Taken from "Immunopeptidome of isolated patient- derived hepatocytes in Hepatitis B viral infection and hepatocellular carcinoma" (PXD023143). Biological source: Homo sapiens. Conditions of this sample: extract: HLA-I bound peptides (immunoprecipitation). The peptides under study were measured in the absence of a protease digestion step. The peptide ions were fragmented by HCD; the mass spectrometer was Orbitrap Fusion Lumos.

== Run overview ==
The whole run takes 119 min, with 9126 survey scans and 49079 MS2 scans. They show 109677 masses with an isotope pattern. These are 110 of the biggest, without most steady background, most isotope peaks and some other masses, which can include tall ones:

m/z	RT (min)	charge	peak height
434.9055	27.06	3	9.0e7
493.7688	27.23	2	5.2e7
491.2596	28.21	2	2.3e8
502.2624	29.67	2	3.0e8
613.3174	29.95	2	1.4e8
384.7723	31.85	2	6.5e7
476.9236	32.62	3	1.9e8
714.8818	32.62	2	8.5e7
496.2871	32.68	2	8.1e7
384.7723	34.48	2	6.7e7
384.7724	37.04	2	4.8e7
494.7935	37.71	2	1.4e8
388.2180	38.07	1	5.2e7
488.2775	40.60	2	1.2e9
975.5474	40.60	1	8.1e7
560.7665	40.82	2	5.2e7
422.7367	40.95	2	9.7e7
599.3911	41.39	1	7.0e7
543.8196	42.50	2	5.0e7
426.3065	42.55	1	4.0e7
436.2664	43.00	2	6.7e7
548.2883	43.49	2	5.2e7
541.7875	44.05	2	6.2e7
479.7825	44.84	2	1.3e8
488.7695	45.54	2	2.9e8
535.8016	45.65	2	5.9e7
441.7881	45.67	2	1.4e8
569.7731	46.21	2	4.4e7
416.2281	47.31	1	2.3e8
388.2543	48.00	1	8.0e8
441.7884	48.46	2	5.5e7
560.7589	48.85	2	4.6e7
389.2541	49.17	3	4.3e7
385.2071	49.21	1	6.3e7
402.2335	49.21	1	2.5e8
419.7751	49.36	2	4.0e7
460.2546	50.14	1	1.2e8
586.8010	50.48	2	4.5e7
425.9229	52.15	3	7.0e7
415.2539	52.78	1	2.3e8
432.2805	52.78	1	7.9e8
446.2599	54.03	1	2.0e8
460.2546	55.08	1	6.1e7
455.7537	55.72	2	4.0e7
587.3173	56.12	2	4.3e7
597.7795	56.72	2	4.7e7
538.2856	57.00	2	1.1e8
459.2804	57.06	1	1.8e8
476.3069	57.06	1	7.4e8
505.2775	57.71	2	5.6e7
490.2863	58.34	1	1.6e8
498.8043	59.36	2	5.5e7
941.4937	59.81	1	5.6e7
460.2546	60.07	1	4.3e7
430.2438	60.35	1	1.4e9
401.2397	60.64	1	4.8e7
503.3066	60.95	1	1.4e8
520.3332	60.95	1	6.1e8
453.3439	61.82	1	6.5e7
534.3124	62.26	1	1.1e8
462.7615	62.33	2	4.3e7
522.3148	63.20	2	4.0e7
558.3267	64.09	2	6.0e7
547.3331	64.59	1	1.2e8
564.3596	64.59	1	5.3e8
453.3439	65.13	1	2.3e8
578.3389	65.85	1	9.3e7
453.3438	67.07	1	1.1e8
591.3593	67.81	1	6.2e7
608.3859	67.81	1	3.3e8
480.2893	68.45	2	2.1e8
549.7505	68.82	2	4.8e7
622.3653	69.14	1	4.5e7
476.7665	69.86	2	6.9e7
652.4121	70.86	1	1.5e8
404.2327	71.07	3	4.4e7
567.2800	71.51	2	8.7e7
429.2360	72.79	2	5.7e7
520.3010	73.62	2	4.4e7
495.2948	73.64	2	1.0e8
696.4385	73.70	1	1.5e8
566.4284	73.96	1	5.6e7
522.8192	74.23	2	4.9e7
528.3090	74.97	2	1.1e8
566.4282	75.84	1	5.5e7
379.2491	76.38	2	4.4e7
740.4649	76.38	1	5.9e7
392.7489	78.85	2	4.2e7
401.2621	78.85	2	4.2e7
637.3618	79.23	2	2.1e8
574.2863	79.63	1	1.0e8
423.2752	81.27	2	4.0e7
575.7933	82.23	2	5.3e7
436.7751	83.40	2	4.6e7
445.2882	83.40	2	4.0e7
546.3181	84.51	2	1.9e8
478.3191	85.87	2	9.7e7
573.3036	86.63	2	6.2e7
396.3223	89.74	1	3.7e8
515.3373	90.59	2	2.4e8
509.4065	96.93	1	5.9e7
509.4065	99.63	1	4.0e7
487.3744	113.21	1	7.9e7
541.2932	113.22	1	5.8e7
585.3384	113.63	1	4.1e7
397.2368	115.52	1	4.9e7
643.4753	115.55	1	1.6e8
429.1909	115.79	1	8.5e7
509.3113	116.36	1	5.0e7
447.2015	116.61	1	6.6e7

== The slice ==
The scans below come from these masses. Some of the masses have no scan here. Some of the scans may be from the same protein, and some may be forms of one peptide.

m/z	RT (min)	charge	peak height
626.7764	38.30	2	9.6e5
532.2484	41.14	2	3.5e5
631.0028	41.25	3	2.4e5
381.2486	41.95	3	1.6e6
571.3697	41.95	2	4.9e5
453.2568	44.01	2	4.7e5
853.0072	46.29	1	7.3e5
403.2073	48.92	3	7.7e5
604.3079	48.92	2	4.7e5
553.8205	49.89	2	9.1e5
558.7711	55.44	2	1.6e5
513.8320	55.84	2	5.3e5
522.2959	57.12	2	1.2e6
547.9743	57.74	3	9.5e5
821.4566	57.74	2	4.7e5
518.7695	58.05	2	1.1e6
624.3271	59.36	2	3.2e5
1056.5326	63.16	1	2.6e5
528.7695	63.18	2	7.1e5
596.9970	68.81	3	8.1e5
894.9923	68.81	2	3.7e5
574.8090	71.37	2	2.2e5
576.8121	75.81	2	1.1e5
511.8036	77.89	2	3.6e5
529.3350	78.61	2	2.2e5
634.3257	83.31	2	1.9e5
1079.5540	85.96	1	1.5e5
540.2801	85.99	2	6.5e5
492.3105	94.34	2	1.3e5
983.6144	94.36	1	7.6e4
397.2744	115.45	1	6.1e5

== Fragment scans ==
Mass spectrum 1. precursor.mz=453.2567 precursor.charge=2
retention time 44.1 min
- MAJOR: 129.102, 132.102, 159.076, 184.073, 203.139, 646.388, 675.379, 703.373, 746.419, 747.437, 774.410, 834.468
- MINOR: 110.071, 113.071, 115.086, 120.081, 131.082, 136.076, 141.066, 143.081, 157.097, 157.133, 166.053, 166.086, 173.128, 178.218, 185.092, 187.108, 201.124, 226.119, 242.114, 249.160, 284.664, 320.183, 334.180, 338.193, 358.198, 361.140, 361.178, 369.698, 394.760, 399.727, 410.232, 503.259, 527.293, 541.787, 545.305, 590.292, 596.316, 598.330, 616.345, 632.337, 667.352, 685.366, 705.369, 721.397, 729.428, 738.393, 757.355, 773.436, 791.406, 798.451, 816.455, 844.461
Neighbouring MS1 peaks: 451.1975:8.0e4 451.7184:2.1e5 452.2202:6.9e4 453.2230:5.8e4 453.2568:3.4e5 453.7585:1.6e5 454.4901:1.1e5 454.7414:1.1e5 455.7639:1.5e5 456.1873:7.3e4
Explained peaks:
132.102 → y_1 +L
203.139 → y_2 +A
646.388 → y_6
747.437 → y_7 +T
834.468 → y_8 +S
159.076 → b_2 +AS
503.259 → b_5 +TSR
590.292 → b_6 +S
703.373 → b_7 +L
774.410 → b_8 +A
729.428 → y_7-H2O
816.455 → y_8-H2O
141.066 → b_2-H2O
242.114 → b_3-H2O
685.366 → b_7-H2O
131.082 → a_2
675.379 → a_7
746.419 → a_8
173.128 → internal-SL-CO
201.124 → internal-SL
Suggested sequence: ASTSRSLAL - 0.95

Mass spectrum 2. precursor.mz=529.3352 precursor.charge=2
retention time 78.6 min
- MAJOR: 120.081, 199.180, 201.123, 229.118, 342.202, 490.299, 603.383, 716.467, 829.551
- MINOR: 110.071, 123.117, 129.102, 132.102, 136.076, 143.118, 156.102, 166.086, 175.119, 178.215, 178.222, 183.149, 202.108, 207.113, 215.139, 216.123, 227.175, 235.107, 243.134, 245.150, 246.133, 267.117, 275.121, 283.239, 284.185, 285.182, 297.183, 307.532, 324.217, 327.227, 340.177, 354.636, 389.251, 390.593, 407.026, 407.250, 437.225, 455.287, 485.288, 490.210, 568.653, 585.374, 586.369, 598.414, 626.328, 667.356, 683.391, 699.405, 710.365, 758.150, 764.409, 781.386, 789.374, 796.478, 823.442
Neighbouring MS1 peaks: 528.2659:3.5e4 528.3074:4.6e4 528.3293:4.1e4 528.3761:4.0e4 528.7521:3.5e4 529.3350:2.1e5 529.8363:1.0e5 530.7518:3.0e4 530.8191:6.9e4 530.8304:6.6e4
Explained peaks:
175.119 → y_1 +R
389.251 → y_3 +IT
490.299 → y_4 +T
603.383 → y_5 +L
716.467 → y_6 +I
829.551 → y_7 +I
229.118 → b_2 +DI
342.202 → b_3 +I
455.287 → b_4 +I
585.374 → y_5-H2O
201.123 → a_2
199.180 → internal-II-CO
215.139 → internal-LT
227.175 → internal-II
Suggested sequence: DIIILTITR - 0.99

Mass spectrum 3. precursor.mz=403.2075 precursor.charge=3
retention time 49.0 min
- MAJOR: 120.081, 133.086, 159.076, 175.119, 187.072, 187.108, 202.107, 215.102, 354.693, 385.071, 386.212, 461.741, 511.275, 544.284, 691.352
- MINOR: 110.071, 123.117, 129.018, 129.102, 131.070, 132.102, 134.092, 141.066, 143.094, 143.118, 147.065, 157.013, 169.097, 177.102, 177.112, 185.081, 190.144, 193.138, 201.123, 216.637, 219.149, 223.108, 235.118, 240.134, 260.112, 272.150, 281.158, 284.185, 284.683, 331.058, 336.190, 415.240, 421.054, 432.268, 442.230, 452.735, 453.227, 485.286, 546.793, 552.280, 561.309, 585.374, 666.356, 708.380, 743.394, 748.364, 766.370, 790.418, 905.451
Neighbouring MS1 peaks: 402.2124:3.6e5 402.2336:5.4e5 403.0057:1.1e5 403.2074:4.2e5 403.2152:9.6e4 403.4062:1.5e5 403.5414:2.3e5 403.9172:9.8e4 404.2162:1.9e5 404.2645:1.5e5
Explained peaks:
175.119 → y_1 +R
432.268 → y_3 +TR
216.637 → y_3^2
561.309 → y_4 +E
281.158 → y_4^2
708.380 → y_5 +F
354.693 → y_5^2
461.741 → y_7^2 +DV
511.275 → y_8^2 +V
546.793 → y_9^2 +A
187.072 → b_2 +DA
415.240 → y_3-NH3
544.284 → y_4-NH3
272.150 → y_4-H2O^2
691.352 → y_5-NH3
790.418 → y_6-NH3
905.451 → y_7-NH3
452.735 → y_7-H2O^2
453.227 → y_7-NH3^2
159.076 → a_2
187.108 → internal-VD-CO
215.102 → internal-VD
120.081 → imm. F
Suggested sequence: DAVDVFETRR - 0.99

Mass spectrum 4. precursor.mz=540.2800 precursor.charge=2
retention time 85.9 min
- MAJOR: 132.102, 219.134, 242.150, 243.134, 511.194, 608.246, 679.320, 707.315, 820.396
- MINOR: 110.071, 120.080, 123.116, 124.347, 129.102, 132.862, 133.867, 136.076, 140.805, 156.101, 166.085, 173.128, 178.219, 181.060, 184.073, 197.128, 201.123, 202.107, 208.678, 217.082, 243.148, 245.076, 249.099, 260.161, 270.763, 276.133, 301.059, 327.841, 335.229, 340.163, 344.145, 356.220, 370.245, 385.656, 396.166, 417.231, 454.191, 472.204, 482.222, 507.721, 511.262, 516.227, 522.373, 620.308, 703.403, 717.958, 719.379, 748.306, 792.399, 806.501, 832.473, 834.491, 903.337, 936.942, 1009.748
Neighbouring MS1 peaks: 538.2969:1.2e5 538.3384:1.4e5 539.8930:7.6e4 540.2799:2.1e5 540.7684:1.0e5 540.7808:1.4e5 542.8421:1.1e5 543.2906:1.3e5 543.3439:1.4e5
Explained peaks:
132.102 → y_1 +L
260.161 → y_2 +Q
249.099 → b_2 +[Gln->pyro-Glu]-QH
396.166 → b_3 +F
511.194 → b_4 +D
608.246 → b_5 +P
707.315 → b_6 +V
820.396 → b_7 +I
242.150 → y_2-H2O
243.134 → y_2-NH3
356.220 → y_3-NH3
679.320 → a_6
792.399 → a_7
197.128 → internal-PV
110.071 → imm. H
120.080 → imm. F
Suggested sequence: [Gln->pyro-Glu]-QHFDPVIQL - 0.99

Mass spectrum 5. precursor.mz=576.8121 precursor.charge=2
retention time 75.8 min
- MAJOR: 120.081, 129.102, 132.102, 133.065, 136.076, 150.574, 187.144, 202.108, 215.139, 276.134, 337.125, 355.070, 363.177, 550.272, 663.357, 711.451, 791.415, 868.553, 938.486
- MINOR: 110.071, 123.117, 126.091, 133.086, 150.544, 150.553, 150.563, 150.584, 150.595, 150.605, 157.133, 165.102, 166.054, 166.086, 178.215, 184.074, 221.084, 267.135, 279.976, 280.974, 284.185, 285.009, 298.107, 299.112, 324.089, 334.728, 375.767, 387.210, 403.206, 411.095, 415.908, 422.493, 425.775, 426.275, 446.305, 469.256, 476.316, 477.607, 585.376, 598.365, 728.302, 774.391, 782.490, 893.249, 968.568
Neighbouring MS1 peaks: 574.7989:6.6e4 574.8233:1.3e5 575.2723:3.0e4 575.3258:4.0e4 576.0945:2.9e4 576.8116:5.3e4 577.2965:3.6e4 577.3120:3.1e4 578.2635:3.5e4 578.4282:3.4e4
Explained peaks:
403.206 → y_3 +NNR
550.272 → y_4 +F
663.357 → y_5 +I
791.415 → y_6 +Q
938.486 → y_7 +F
215.139 → b_2 +TI
774.391 → y_6-NH3
187.144 → a_2
120.081 → imm. F
Suggested sequence: TIFQIFNNR - 0.98

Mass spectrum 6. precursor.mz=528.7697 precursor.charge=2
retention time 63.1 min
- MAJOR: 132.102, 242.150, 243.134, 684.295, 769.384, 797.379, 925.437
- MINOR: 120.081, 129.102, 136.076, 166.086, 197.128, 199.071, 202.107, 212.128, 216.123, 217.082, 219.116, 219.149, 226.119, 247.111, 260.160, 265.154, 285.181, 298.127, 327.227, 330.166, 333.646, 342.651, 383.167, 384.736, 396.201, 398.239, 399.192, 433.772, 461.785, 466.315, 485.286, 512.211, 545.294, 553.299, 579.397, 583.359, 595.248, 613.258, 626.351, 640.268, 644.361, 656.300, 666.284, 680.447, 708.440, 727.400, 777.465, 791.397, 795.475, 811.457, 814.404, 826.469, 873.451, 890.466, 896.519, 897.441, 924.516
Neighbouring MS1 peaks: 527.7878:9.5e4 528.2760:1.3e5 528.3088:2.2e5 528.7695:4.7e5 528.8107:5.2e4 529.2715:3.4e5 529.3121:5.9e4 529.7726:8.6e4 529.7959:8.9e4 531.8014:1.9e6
Explained peaks:
132.102 → y_1 +L
260.160 → y_2 +Q
383.167 → b_3 +[Gln->pyro-Glu]-QRD
512.211 → b_4 +E
613.258 → b_5 +T
684.295 → b_6 +A
342.651 → b_6^2
797.379 → b_7 +L
399.192 → b_7^2
925.437 → b_8 +Q
242.150 → y_2-H2O
243.134 → y_2-NH3
595.248 → b_5-H2O
298.127 → b_5-H2O^2
666.284 → b_6-H2O
333.646 → b_6-H2O^2
656.300 → a_6
769.384 → a_7
897.441 → a_8
Suggested sequence: [Gln->pyro-Glu]-QRDETALQL - 0.99

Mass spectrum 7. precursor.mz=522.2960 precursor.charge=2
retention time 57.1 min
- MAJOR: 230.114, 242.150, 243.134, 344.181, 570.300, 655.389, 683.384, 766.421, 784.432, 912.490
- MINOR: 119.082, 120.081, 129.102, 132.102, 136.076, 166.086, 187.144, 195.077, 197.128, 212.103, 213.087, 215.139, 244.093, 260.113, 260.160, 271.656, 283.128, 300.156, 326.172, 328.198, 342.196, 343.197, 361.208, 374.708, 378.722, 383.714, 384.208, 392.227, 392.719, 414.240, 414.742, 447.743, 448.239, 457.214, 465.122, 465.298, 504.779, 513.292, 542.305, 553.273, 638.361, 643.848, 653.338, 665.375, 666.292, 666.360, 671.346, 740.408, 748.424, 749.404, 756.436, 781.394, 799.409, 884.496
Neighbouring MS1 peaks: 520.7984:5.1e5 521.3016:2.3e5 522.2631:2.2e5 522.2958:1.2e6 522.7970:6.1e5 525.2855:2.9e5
Explained peaks:
132.102 → y_1 +L
260.160 → y_2 +Q
361.208 → y_3 +T
457.214 → b_4
570.300 → b_5 +I
683.384 → b_6 +I
342.196 → b_6^2
784.432 → b_7 +T
392.719 → b_7^2
912.490 → b_8 +Q
242.150 → y_2-H2O
243.134 → y_2-NH3
343.197 → y_3-H2O
344.181 → y_3-NH3
553.273 → b_5-NH3
665.375 → b_6-H2O
666.360 → b_6-NH3
766.421 → b_7-H2O
383.714 → b_7-H2O^2
384.208 → b_7-NH3^2
447.743 → b_8-H2O^2
448.239 → b_8-NH3^2
542.305 → a_5
655.389 → a_6
756.436 → a_7
884.496 → a_8
513.292 → p-H2O^2
187.144 → internal-IT-CO
197.128 → internal-IT-H2O
212.103 → internal-TQ-H2O
215.139 → internal-IT
230.114 → internal-TQ
Suggested sequence: QRDGIITQL - 0.99

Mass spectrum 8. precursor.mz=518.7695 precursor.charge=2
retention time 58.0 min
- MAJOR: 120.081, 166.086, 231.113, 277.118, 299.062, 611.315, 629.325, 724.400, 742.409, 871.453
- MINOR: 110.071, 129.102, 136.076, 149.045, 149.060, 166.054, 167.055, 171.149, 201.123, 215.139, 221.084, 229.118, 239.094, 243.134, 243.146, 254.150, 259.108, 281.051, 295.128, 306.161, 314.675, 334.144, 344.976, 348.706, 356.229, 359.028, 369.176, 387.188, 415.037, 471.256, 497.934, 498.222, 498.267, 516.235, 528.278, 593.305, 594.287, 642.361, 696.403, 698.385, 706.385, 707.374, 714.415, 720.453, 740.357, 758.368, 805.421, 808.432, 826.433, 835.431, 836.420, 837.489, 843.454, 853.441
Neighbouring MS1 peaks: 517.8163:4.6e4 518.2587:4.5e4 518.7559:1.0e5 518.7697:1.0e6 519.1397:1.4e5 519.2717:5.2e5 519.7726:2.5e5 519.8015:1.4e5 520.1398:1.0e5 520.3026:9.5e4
Explained peaks:
166.086 → y_1 +F
295.128 → y_2 +E
243.146 → b_2 +KN
356.229 → b_3 +I
471.256 → b_4 +D
528.278 → b_5 +G
629.325 → b_6 +T
742.409 → b_7 +I
871.453 → b_8 +E
277.118 → y_2-H2O
611.315 → b_6-H2O
306.161 → b_6-H2O^2
724.400 → b_7-H2O
853.441 → b_8-H2O
714.415 → a_7
843.454 → a_8
201.123 → internal-ID-CO
215.139 → internal-TI
229.118 → internal-ID
243.134 → internal-IE
387.188 → internal-IDGT
120.081 → imm. F
Suggested sequence: KNIDGTIEF - 0.99

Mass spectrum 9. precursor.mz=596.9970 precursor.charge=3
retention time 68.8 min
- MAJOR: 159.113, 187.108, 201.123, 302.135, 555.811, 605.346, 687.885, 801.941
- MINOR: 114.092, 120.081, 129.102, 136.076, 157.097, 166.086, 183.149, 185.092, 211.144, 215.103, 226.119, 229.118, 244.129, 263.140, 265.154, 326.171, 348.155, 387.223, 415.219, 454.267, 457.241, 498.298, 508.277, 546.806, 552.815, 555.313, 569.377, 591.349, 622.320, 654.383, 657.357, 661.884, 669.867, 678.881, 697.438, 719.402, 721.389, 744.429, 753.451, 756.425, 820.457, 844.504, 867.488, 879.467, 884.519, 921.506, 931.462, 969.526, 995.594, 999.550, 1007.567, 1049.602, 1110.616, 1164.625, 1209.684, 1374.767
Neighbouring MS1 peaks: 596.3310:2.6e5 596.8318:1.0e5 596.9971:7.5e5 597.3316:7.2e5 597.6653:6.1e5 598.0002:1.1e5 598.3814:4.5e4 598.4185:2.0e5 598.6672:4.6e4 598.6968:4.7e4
Explained peaks:
166.086 → y_1 +F
265.154 → y_2 +V
508.277 → y_4 +KD
622.320 → y_5 +N
721.389 → y_6 +V
820.457 → y_7 +V
921.506 → y_8 +T
1049.602 → y_9 +K
1164.625 → y_10 +D
1374.767 → y_12 +PL
687.885 → y_12^2
744.429 → y_13^2 +I
801.941 → y_14^2 +D
187.108 → b_2 +SV
302.135 → b_3 +D
415.219 → b_4 +I
969.526 → b_9
678.881 → y_12-H2O^2
159.113 → a_2
387.223 → a_4
183.149 → internal-IP-CO
201.123 → internal-TV
211.144 → internal-IP
215.103 → internal-VD
229.118 → internal-DI
244.129 → internal-DK
326.171 → internal-DIP
454.267 → internal-PLDK
457.241 → internal-VNKD
555.313 → internal-PLDKT
654.383 → internal-PLDKTV
120.081 → imm. F
Suggested sequence: SVDIPLDKTVVNKDVF - 0.99
Probable second peptide in the scan: SPYFQRPLAL [z=2] - b_2 185.092, b_3 348.155, y_5 569.377, y_6 697.438, y_7 844.504, y_8 1007.567

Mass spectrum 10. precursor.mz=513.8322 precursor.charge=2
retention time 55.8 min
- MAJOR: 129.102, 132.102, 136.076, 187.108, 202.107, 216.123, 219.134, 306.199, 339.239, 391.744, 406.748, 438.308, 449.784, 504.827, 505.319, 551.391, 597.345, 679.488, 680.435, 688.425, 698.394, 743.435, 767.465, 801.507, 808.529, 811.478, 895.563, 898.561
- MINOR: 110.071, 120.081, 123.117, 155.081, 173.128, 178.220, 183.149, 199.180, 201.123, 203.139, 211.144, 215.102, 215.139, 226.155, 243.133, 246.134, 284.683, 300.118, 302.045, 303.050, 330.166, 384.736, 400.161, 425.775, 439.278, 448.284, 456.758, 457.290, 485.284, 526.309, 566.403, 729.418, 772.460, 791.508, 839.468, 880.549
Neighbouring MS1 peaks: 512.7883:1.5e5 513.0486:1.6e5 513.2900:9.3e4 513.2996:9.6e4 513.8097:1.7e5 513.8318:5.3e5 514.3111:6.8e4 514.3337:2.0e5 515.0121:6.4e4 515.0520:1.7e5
Explained peaks:
132.102 → y_1 +L
219.134 → y_2 +S
688.425 → y_6
801.507 → y_7 +L
898.561 → y_8 +P
449.784 → y_8^2
226.155 → b_2 +KP
339.239 → b_3 +L
566.403 → b_5 +KV
679.488 → b_6 +L
808.529 → b_7 +E
895.563 → b_8 +S
448.284 → b_8^2
201.123 → y_2-H2O
330.166 → y_3-H2O
880.549 → y_8-H2O
791.508 → b_7-NH3
439.278 → b_8-H2O^2
504.827 → p-H2O^2
505.319 → p-NH3^2
438.308 → internal-PLKV
551.391 → internal-PLKVL
680.435 → internal-PLKVLE
Suggested sequence: KPLKVLESL - 0.99
Probable second peptide in the scan: DVITALTHR [z=2] - b_2 215.102, y_4 526.309, y_5 597.345, y_6 698.394, y_7 811.478

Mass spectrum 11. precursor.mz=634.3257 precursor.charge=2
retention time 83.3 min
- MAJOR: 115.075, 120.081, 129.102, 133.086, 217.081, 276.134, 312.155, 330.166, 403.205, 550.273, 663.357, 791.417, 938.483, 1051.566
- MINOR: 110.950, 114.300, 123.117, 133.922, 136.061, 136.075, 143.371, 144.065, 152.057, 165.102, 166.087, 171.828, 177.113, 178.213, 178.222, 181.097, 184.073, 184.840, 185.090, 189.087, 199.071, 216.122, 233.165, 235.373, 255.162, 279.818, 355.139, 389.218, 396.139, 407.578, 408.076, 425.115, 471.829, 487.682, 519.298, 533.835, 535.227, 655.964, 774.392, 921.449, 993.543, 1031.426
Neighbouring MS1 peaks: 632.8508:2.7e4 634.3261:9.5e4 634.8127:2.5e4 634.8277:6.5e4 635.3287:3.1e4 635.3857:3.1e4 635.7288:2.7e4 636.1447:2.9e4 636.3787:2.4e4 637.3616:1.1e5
Relative to scan 5, the neutral mass is about 115.03 Da heavier. Recurring here: that scan's y_3, y_4, y_5, y_6 and y_7. Shifted by that mass: scan 5's b_2 to 330.166 (b_3 here).
Explained peaks:
403.205 → y_3 +NNR
550.273 → y_4 +F
663.357 → y_5 +I
791.417 → y_6 +Q
938.483 → y_7 +F
1051.566 → y_8 +I
217.081 → b_2 +DT
330.166 → b_3 +I
774.392 → y_6-NH3
921.449 → y_7-NH3
199.071 → b_2-H2O
312.155 → b_3-H2O
189.087 → a_2
276.134 → internal-FQ
389.218 → internal-IFQ
120.081 → imm. F
Suggested sequence: DTIFQIFNNR - 0.99

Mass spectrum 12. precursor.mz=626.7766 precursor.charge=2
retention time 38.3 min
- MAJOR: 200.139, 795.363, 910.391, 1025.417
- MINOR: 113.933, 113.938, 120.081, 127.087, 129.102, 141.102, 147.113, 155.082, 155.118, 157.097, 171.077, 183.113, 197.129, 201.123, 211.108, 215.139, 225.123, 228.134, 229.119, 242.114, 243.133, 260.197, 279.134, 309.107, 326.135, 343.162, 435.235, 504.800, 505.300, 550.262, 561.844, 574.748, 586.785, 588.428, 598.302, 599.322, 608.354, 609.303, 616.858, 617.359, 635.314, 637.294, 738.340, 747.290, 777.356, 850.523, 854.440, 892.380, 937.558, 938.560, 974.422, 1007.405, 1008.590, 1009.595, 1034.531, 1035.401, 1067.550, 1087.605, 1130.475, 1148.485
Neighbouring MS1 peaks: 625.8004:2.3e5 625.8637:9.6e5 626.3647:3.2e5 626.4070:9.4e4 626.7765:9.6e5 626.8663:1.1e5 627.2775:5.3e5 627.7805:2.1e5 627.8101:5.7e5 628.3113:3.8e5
Explained peaks:
279.134 → y_2 +PY
435.235 → y_3 +R
550.262 → y_4 +D
637.294 → y_5 +S
738.340 → y_6 +T
795.363 → y_7 +G
910.391 → y_8 +D
1025.417 → y_9 +D
228.134 → b_2 +NI
343.162 → b_3 +D
974.422 → b_9
777.356 → y_7-H2O
892.380 → y_8-H2O
1007.405 → y_9-H2O
211.108 → b_2-NH3
326.135 → b_3-NH3
200.139 → a_2
201.123 → internal-ID-CO
229.119 → internal-ID
Suggested sequence: NIDDGTSDRPY - 0.99

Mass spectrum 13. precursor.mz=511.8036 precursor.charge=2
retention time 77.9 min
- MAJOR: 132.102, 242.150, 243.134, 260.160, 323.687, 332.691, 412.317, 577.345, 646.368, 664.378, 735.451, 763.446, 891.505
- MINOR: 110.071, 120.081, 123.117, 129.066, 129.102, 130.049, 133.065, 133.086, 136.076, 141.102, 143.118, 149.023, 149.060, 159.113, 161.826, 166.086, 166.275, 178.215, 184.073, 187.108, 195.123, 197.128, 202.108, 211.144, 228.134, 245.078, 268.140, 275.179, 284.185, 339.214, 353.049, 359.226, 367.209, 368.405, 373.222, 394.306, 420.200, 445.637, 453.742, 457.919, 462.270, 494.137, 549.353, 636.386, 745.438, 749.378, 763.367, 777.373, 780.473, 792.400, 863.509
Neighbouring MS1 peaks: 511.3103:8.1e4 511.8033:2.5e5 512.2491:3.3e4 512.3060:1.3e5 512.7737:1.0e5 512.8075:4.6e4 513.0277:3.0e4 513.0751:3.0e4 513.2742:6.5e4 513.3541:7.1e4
Explained peaks:
132.102 → y_1 +L
260.160 → y_2 +Q
359.226 → y_3 +V
268.140 → b_2 +[Gln->pyro-Glu]-QR
367.209 → b_3 +V
577.345 → b_5 +PL
664.378 → b_6 +S
332.691 → b_6^2
763.446 → b_7 +V
891.505 → b_8 +Q
242.150 → y_2-H2O
243.134 → y_2-NH3
646.368 → b_6-H2O
323.687 → b_6-H2O^2
745.438 → b_7-H2O
373.222 → b_7-H2O^2
339.214 → a_3
549.353 → a_5
636.386 → a_6
735.451 → a_7
863.509 → a_8
159.113 → internal-SV-CO
187.108 → internal-SV
197.128 → internal-VP
211.144 → internal-PL
228.134 → internal-VQ
Suggested sequence: [Gln->pyro-Glu]-QRVPLSVQL - 0.99

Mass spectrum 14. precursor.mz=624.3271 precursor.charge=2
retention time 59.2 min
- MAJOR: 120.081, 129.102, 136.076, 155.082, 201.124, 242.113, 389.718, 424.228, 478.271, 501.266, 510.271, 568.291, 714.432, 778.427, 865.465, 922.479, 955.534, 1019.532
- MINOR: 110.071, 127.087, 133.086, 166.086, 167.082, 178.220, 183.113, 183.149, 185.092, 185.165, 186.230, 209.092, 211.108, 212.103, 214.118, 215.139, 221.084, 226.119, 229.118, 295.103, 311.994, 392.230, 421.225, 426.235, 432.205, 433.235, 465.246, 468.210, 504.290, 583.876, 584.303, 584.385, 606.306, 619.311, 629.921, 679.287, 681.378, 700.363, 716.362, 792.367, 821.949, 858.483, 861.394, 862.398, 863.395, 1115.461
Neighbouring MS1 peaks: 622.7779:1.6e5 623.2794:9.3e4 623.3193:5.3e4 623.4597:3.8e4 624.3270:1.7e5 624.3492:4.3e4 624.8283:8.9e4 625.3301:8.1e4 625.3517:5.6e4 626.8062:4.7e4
Explained peaks:
421.225 → y_3 +VM[Oxidation]R
568.291 → y_4 +F
681.378 → y_5 +I
778.427 → y_6 +P
389.718 → y_6^2
865.465 → y_7 +S
433.235 → y_7^2
922.479 → y_8 +G
1019.532 → y_9 +P
510.271 → y_9^2
229.118 → b_2 +EV
504.290 → y_4-CH4SO
714.432 → y_6-CH4SO
424.228 → y_7-H2O^2
858.483 → y_8-CH4SO
955.534 → y_9-CH4SO
478.271 → y_9-CH4SO^2
501.266 → y_9-H2O^2
211.108 → b_2-H2O
201.124 → a_2
127.087 → internal-PG-CO
155.082 → internal-PG
167.082 → internal-SP-H2O
185.092 → internal-SP
242.113 → internal-PGS
120.081 → imm. F
Suggested sequence: EVPGSPIFVM[Oxidation]R - 0.99

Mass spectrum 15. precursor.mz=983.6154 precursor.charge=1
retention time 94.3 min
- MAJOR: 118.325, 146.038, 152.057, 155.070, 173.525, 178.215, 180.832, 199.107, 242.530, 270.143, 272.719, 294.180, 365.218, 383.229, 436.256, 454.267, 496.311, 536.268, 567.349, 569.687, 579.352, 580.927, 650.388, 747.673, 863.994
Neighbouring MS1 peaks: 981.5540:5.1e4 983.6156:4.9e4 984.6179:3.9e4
Explained peaks:
270.143 → b_3 +APT
383.229 → b_4 +L
454.267 → b_5 +A
567.349 → b_6 +L
436.256 → b_5-H2O
650.388 → b_7-H2O
496.311 → internal-PTLAL
Suggested sequence: APTLALTIAL - 0.90

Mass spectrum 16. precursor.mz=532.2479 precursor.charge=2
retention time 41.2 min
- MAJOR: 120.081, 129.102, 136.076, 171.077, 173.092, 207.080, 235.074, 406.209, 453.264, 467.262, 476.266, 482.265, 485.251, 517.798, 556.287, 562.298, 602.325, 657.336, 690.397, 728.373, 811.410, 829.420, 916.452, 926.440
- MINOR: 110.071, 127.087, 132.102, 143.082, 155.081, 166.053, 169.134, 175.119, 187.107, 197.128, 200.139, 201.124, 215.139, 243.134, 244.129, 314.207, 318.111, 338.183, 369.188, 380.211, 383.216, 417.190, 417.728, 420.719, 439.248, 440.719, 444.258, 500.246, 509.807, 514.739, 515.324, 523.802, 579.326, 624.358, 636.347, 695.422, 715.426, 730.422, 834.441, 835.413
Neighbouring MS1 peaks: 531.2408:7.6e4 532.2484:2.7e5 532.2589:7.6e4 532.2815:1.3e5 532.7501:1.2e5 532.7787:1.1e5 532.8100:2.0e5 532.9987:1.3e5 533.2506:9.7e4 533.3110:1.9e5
Explained peaks:
175.119 → y_1 +R
338.183 → y_2 +Y
485.251 → y_3 +F
556.287 → y_4 +A
657.336 → y_5 +T
728.373 → y_6 +A
829.420 → y_7 +T
916.452 → y_8 +S
235.074 → b_2 +M[Oxidation]S
811.410 → y_7-H2O
406.209 → y_7-H2O^2
171.077 → b_2-CH4SO
318.111 → b_3-H2O
207.080 → a_2
500.246 → p-CH4SO^2
244.129 → internal-ATA
120.081 → imm. F
136.076 → imm. Y
Suggested sequence: M[Oxidation]STATAFYR - 0.99

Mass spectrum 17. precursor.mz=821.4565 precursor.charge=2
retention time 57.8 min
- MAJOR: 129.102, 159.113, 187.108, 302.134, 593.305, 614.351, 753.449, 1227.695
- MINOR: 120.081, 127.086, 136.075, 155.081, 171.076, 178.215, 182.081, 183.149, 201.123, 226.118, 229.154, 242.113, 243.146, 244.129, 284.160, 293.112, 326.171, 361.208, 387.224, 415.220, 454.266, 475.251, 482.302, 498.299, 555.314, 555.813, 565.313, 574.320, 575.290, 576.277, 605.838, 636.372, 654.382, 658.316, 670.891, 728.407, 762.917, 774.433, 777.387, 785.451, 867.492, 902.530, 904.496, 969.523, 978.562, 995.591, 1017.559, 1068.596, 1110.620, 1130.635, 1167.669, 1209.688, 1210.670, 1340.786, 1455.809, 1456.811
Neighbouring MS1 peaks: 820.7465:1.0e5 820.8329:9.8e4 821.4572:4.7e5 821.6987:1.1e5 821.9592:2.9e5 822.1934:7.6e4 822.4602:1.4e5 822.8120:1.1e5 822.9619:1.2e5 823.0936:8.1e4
Relative to scan 9, this peptide measures about 147.07 Da lighter. Recurring here: scan 9's b_2, b_3, b_4 and b_9. Moved by the same mass: that scan's y_4 to 361.208 (y_3 here), y_5 to 475.251 (y_4 here), y_6 to 574.320 (y_5 here), y_8 to 774.433 (y_7 here), y_9 to 902.530 (y_8 here).
Explained peaks:
361.208 → y_3 +KDV
475.251 → y_4 +N
574.320 → y_5 +V
774.433 → y_7 +TV
902.530 → y_8 +K
1017.559 → y_9 +D
1130.635 → y_10 +L
1227.695 → y_11 +P
614.351 → y_11^2
1340.786 → y_12 +I
670.891 → y_12^2
1455.809 → y_13 +D
728.407 → y_13^2
187.108 → b_2 +SV
302.134 → b_3 +D
415.220 → b_4 +I
969.523 → b_9
1068.596 → b_10 +V
1167.669 → b_11 +V
762.917 → b_14^2 +NKD
1209.688 → y_11-H2O
1210.670 → y_11-NH3
605.838 → y_11-NH3^2
159.113 → a_2
387.224 → a_4
201.123 → internal-TV
243.146 → internal-NK
244.129 → internal-DK
326.171 → internal-DIP
454.266 → internal-PLDK
555.314 → internal-PLDKT
654.382 → internal-PLDKTV
1456.811 → y_13 isotope
Suggested sequence: SVDIPLDKTVVNKDV - 0.99

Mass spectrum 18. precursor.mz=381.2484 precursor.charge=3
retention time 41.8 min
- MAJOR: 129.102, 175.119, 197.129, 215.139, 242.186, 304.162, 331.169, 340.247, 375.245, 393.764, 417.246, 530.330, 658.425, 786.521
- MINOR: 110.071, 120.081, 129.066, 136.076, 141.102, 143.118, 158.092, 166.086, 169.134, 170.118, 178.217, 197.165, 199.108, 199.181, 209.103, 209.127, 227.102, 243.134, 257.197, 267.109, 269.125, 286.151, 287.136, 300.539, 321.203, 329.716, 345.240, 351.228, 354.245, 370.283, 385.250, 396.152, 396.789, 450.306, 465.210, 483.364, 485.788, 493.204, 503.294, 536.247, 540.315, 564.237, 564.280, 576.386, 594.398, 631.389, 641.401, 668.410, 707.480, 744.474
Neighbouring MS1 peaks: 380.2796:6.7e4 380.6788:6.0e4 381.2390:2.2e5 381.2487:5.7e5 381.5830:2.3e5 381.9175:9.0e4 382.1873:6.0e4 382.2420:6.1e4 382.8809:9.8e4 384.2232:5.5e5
Explained peaks:
175.119 → y_1 +R
304.162 → y_2 +E
417.246 → y_3 +I
209.127 → y_3^2
530.330 → y_4 +L
658.425 → y_5 +K
329.716 → y_5^2
786.521 → y_6 +K
393.764 → y_6^2
450.306 → y_7^2 +I
300.539 → y_7^3
243.134 → b_2 +EI
158.092 → y_1-NH3
286.151 → y_2-H2O
287.136 → y_2-NH3
641.401 → y_5-NH3
321.203 → y_5-NH3^2
385.250 → y_6-NH3^2
594.398 → b_5-H2O
707.480 → b_6-H2O
354.245 → b_6-H2O^2
215.139 → a_2
375.245 → p-H2O^3
242.186 → internal-IK
257.197 → internal-KK
370.283 → internal-IKK
483.364 → internal-IIKK
Suggested sequence: EIIKKLIER - 0.99

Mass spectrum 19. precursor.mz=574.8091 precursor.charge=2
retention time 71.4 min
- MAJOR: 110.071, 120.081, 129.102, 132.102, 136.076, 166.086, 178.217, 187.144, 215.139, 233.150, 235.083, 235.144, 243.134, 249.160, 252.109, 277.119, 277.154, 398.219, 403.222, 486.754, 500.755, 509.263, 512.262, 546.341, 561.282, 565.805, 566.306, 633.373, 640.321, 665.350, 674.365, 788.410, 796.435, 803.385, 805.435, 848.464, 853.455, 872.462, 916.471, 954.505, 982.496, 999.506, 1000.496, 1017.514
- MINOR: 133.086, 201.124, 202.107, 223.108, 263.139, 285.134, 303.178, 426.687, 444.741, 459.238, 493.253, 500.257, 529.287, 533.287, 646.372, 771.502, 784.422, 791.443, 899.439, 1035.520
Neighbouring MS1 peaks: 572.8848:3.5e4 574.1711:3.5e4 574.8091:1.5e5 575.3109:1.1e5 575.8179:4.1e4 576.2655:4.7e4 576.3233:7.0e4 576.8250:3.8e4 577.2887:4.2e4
Explained peaks:
132.102 → y_1 +L
233.150 → y_2 +T
872.462 → y_7
1035.520 → y_8 +Y
277.154 → b_2 +LY
561.282 → b_4 +FH
674.365 → b_5 +I
788.410 → b_6 +N
916.471 → b_7 +Q
1017.514 → b_8 +T
509.263 → b_8^2
215.139 → y_2-H2O
899.439 → b_7-NH3
999.506 → b_8-H2O
1000.496 → b_8-NH3
500.257 → b_8-H2O^2
249.160 → a_2
533.287 → a_4
646.372 → a_5
565.805 → p-H2O^2
285.134 → internal-FH
398.219 → internal-FHI
493.253 → internal-HINQ
512.262 → internal-FHIN
110.071 → imm. H
120.081 → imm. F
136.076 → imm. Y
566.306 → p-H2O^2 isotope
Suggested sequence: LYFHINQTL - 0.99

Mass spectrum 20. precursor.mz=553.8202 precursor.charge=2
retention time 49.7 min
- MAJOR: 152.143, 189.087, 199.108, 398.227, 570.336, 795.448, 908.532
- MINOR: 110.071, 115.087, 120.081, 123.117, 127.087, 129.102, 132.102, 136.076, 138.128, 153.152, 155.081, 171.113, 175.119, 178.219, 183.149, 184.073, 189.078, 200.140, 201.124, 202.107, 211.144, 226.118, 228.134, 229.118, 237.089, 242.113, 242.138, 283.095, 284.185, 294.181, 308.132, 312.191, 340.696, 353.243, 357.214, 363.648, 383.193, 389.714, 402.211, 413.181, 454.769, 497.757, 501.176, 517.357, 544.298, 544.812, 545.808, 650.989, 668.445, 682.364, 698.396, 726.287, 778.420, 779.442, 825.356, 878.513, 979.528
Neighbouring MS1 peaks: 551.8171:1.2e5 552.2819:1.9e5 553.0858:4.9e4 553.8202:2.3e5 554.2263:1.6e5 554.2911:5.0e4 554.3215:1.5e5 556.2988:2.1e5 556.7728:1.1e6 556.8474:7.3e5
Explained peaks:
132.102 → y_1 +L
570.336 → y_5
698.396 → y_6 +Q
795.448 → y_7 +P
398.227 → y_7^2
908.532 → y_8 +L
454.769 → y_8^2
199.108 → b_2 +TP
312.191 → b_3 +L
778.420 → y_7-NH3
389.714 → y_7-NH3^2
294.181 → b_3-H2O
171.113 → a_2
544.812 → p-H2O^2
183.149 → internal-PL-CO
211.144 → internal-PL
226.118 → internal-PQ
Suggested sequence: TPLPQPNRAL - 0.95

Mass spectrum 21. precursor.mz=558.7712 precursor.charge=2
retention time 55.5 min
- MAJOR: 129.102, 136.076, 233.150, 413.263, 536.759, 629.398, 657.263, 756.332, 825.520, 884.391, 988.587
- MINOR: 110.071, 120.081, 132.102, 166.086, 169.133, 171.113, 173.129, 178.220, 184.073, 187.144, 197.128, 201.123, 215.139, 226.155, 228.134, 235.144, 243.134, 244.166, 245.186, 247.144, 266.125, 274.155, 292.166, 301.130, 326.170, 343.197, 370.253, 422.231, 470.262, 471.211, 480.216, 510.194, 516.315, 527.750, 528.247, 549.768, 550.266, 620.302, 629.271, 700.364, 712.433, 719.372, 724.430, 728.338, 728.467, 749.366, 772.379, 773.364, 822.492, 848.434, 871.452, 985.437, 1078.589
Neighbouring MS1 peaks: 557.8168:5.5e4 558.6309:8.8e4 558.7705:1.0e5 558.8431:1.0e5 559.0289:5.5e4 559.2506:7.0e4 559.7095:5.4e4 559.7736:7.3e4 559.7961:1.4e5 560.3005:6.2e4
Explained peaks:
132.102 → y_1 +L
233.150 → y_2 +T
266.125 → b_2 +HQ
510.194 → b_4 +DE
657.263 → b_5 +F
756.332 → b_6 +V
884.391 → b_7 +Q
985.437 → b_8 +T
215.139 → y_2-H2O
343.197 → y_3-H2O
629.271 → a_5
728.338 → a_6
549.768 → p-H2O^2
110.071 → imm. H
120.081 → imm. F
550.266 → p-H2O^2 isotope
Suggested sequence: HQDEFVQTL - 0.99

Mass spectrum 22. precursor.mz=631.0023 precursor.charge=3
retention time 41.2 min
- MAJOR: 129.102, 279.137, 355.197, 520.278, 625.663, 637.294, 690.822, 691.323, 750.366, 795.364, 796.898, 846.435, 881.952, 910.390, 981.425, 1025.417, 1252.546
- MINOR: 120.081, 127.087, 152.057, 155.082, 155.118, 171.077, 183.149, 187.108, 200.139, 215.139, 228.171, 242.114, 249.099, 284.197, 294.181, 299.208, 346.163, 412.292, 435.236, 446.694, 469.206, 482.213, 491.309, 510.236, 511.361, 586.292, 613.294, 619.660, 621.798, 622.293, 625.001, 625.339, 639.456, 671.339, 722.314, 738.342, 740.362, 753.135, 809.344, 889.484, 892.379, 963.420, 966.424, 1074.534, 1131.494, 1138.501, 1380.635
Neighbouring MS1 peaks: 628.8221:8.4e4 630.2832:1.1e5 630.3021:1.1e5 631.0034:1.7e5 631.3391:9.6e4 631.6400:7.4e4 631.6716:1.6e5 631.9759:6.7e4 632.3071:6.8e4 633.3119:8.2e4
Against scan 12, the neutral mass is about 638.45 Da heavier. Recurring here: scan 12's y_2, y_3, y_5, y_6, y_7, y_8 and y_9.
Explained peaks:
279.137 → y_2 +PY
435.236 → y_3 +R
637.294 → y_5 +SD
738.342 → y_6 +T
795.364 → y_7 +G
910.390 → y_8 +D
1025.417 → y_9 +D
1138.501 → y_10 +I
1252.546 → y_11 +N
1380.635 → y_12 +K
690.822 → y_12^2
740.362 → y_13^2 +V
796.898 → y_14^2 +I
846.435 → y_15^2 +V
881.952 → y_16^2 +A
200.139 → b_2 +KA
299.208 → b_3 +V
412.292 → b_4 +I
511.361 → b_5 +V
639.456 → b_6 +K
491.309 → b_9^2 +NID
892.379 → y_8-H2O
446.694 → y_8-H2O^2
625.001 → p-H2O^3
228.171 → internal-VK
284.197 → internal-AVI
625.339 → p-H2O^3 isotope
691.323 → y_12^2 isotope
Suggested sequence: KAVIVKNIDDGTSDRPY - 0.99

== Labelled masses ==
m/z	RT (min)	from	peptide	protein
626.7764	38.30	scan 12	NIDDGTSDRPY	RPL27
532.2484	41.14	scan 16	M[Oxidation]STATAFYR	MGST1
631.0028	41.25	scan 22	KAVIVKNIDDGTSDRPY	RPL27
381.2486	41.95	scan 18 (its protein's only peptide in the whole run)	EIIKKLIER	KAT2A (or a close relative) (rests on one peptide)
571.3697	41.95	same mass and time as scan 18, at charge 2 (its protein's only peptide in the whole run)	EIIKKLIER	KAT2A (or a close relative) (rests on one peptide)
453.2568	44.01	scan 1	ASTSRSLAL	SNAP29
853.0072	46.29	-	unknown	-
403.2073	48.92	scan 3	DAVDVFETRR	NUP58
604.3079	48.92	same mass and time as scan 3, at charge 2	DAVDVFETRR	NUP58
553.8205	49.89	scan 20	TPLPQPNRAL	MGST1
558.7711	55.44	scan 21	HQDEFVQTL	CNDP1
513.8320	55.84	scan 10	KPLKVLESL	CASP4
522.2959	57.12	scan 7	QRDGIITQL	AKAP9
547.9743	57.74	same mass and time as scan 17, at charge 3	SVDIPLDKTVVNKDV	RPL27
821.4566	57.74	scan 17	SVDIPLDKTVVNKDV	RPL27
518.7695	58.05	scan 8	KNIDGTIEF	AKAP9
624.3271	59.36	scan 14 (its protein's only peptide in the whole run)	EVPGSPIFVM[Oxidation]R	ACACA (rests on one peptide)
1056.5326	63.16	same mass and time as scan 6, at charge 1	[Gln->pyro-Glu]-QRDETALQL	TRIP11
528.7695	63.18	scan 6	[Gln->pyro-Glu]-QRDETALQL	TRIP11
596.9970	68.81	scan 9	SVDIPLDKTVVNKDVF	RPL27
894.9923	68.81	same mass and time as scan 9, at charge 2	SVDIPLDKTVVNKDVF	RPL27
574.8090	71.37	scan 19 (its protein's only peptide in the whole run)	LYFHINQTL	VCF1 (rests on one peptide)
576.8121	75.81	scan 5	TIFQIFNNR	CASP4 (or a close relative)
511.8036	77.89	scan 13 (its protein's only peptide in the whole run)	[Gln->pyro-Glu]-QRVPLSVQL	RBCK1 (rests on one peptide)
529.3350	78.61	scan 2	DIIILTITR	HMGCR
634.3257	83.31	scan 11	DTIFQIFNNR	CASP4 (or a close relative)
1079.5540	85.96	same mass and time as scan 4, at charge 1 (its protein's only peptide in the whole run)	[Gln->pyro-Glu]-QHFDPVIQL	MOB1B (rests on one peptide)
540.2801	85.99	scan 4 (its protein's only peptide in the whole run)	[Gln->pyro-Glu]-QHFDPVIQL	MOB1B (rests on one peptide)
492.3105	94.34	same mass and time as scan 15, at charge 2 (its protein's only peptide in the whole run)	APTLALTIAL	MT-ND1 (rests on one peptide)
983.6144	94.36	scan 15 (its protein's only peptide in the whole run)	APTLALTIAL	MT-ND1 (rests on one peptide)
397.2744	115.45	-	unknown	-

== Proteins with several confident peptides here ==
- Scans 5, 10 and 11: 3 peptides of Caspase-4 (CASP4, P49662). These scans cover residues 9-17 and 232-241 of its 377 residues. 2 of the peptides could also come from a close relative.
- Scans 7 and 8: 2 peptides of A-kinase anchor protein 9 (AKAP9, Q99996). These scans cover residues 202-210 and 1408-1416 of its 3907 residues.
- Scans 9, 12, 17 and 22: 4 peptides of Large ribosomal subunit protein eL27 (RPL27, P61353). These scans cover residues 22-38 and 86-101 of its 136 residues.
- Scans 16 and 20: 2 peptides of Microsomal glutathione S-transferase 1 (MGST1, P10620). These scans cover residues 30-38 and 123-132 of its 155 residues.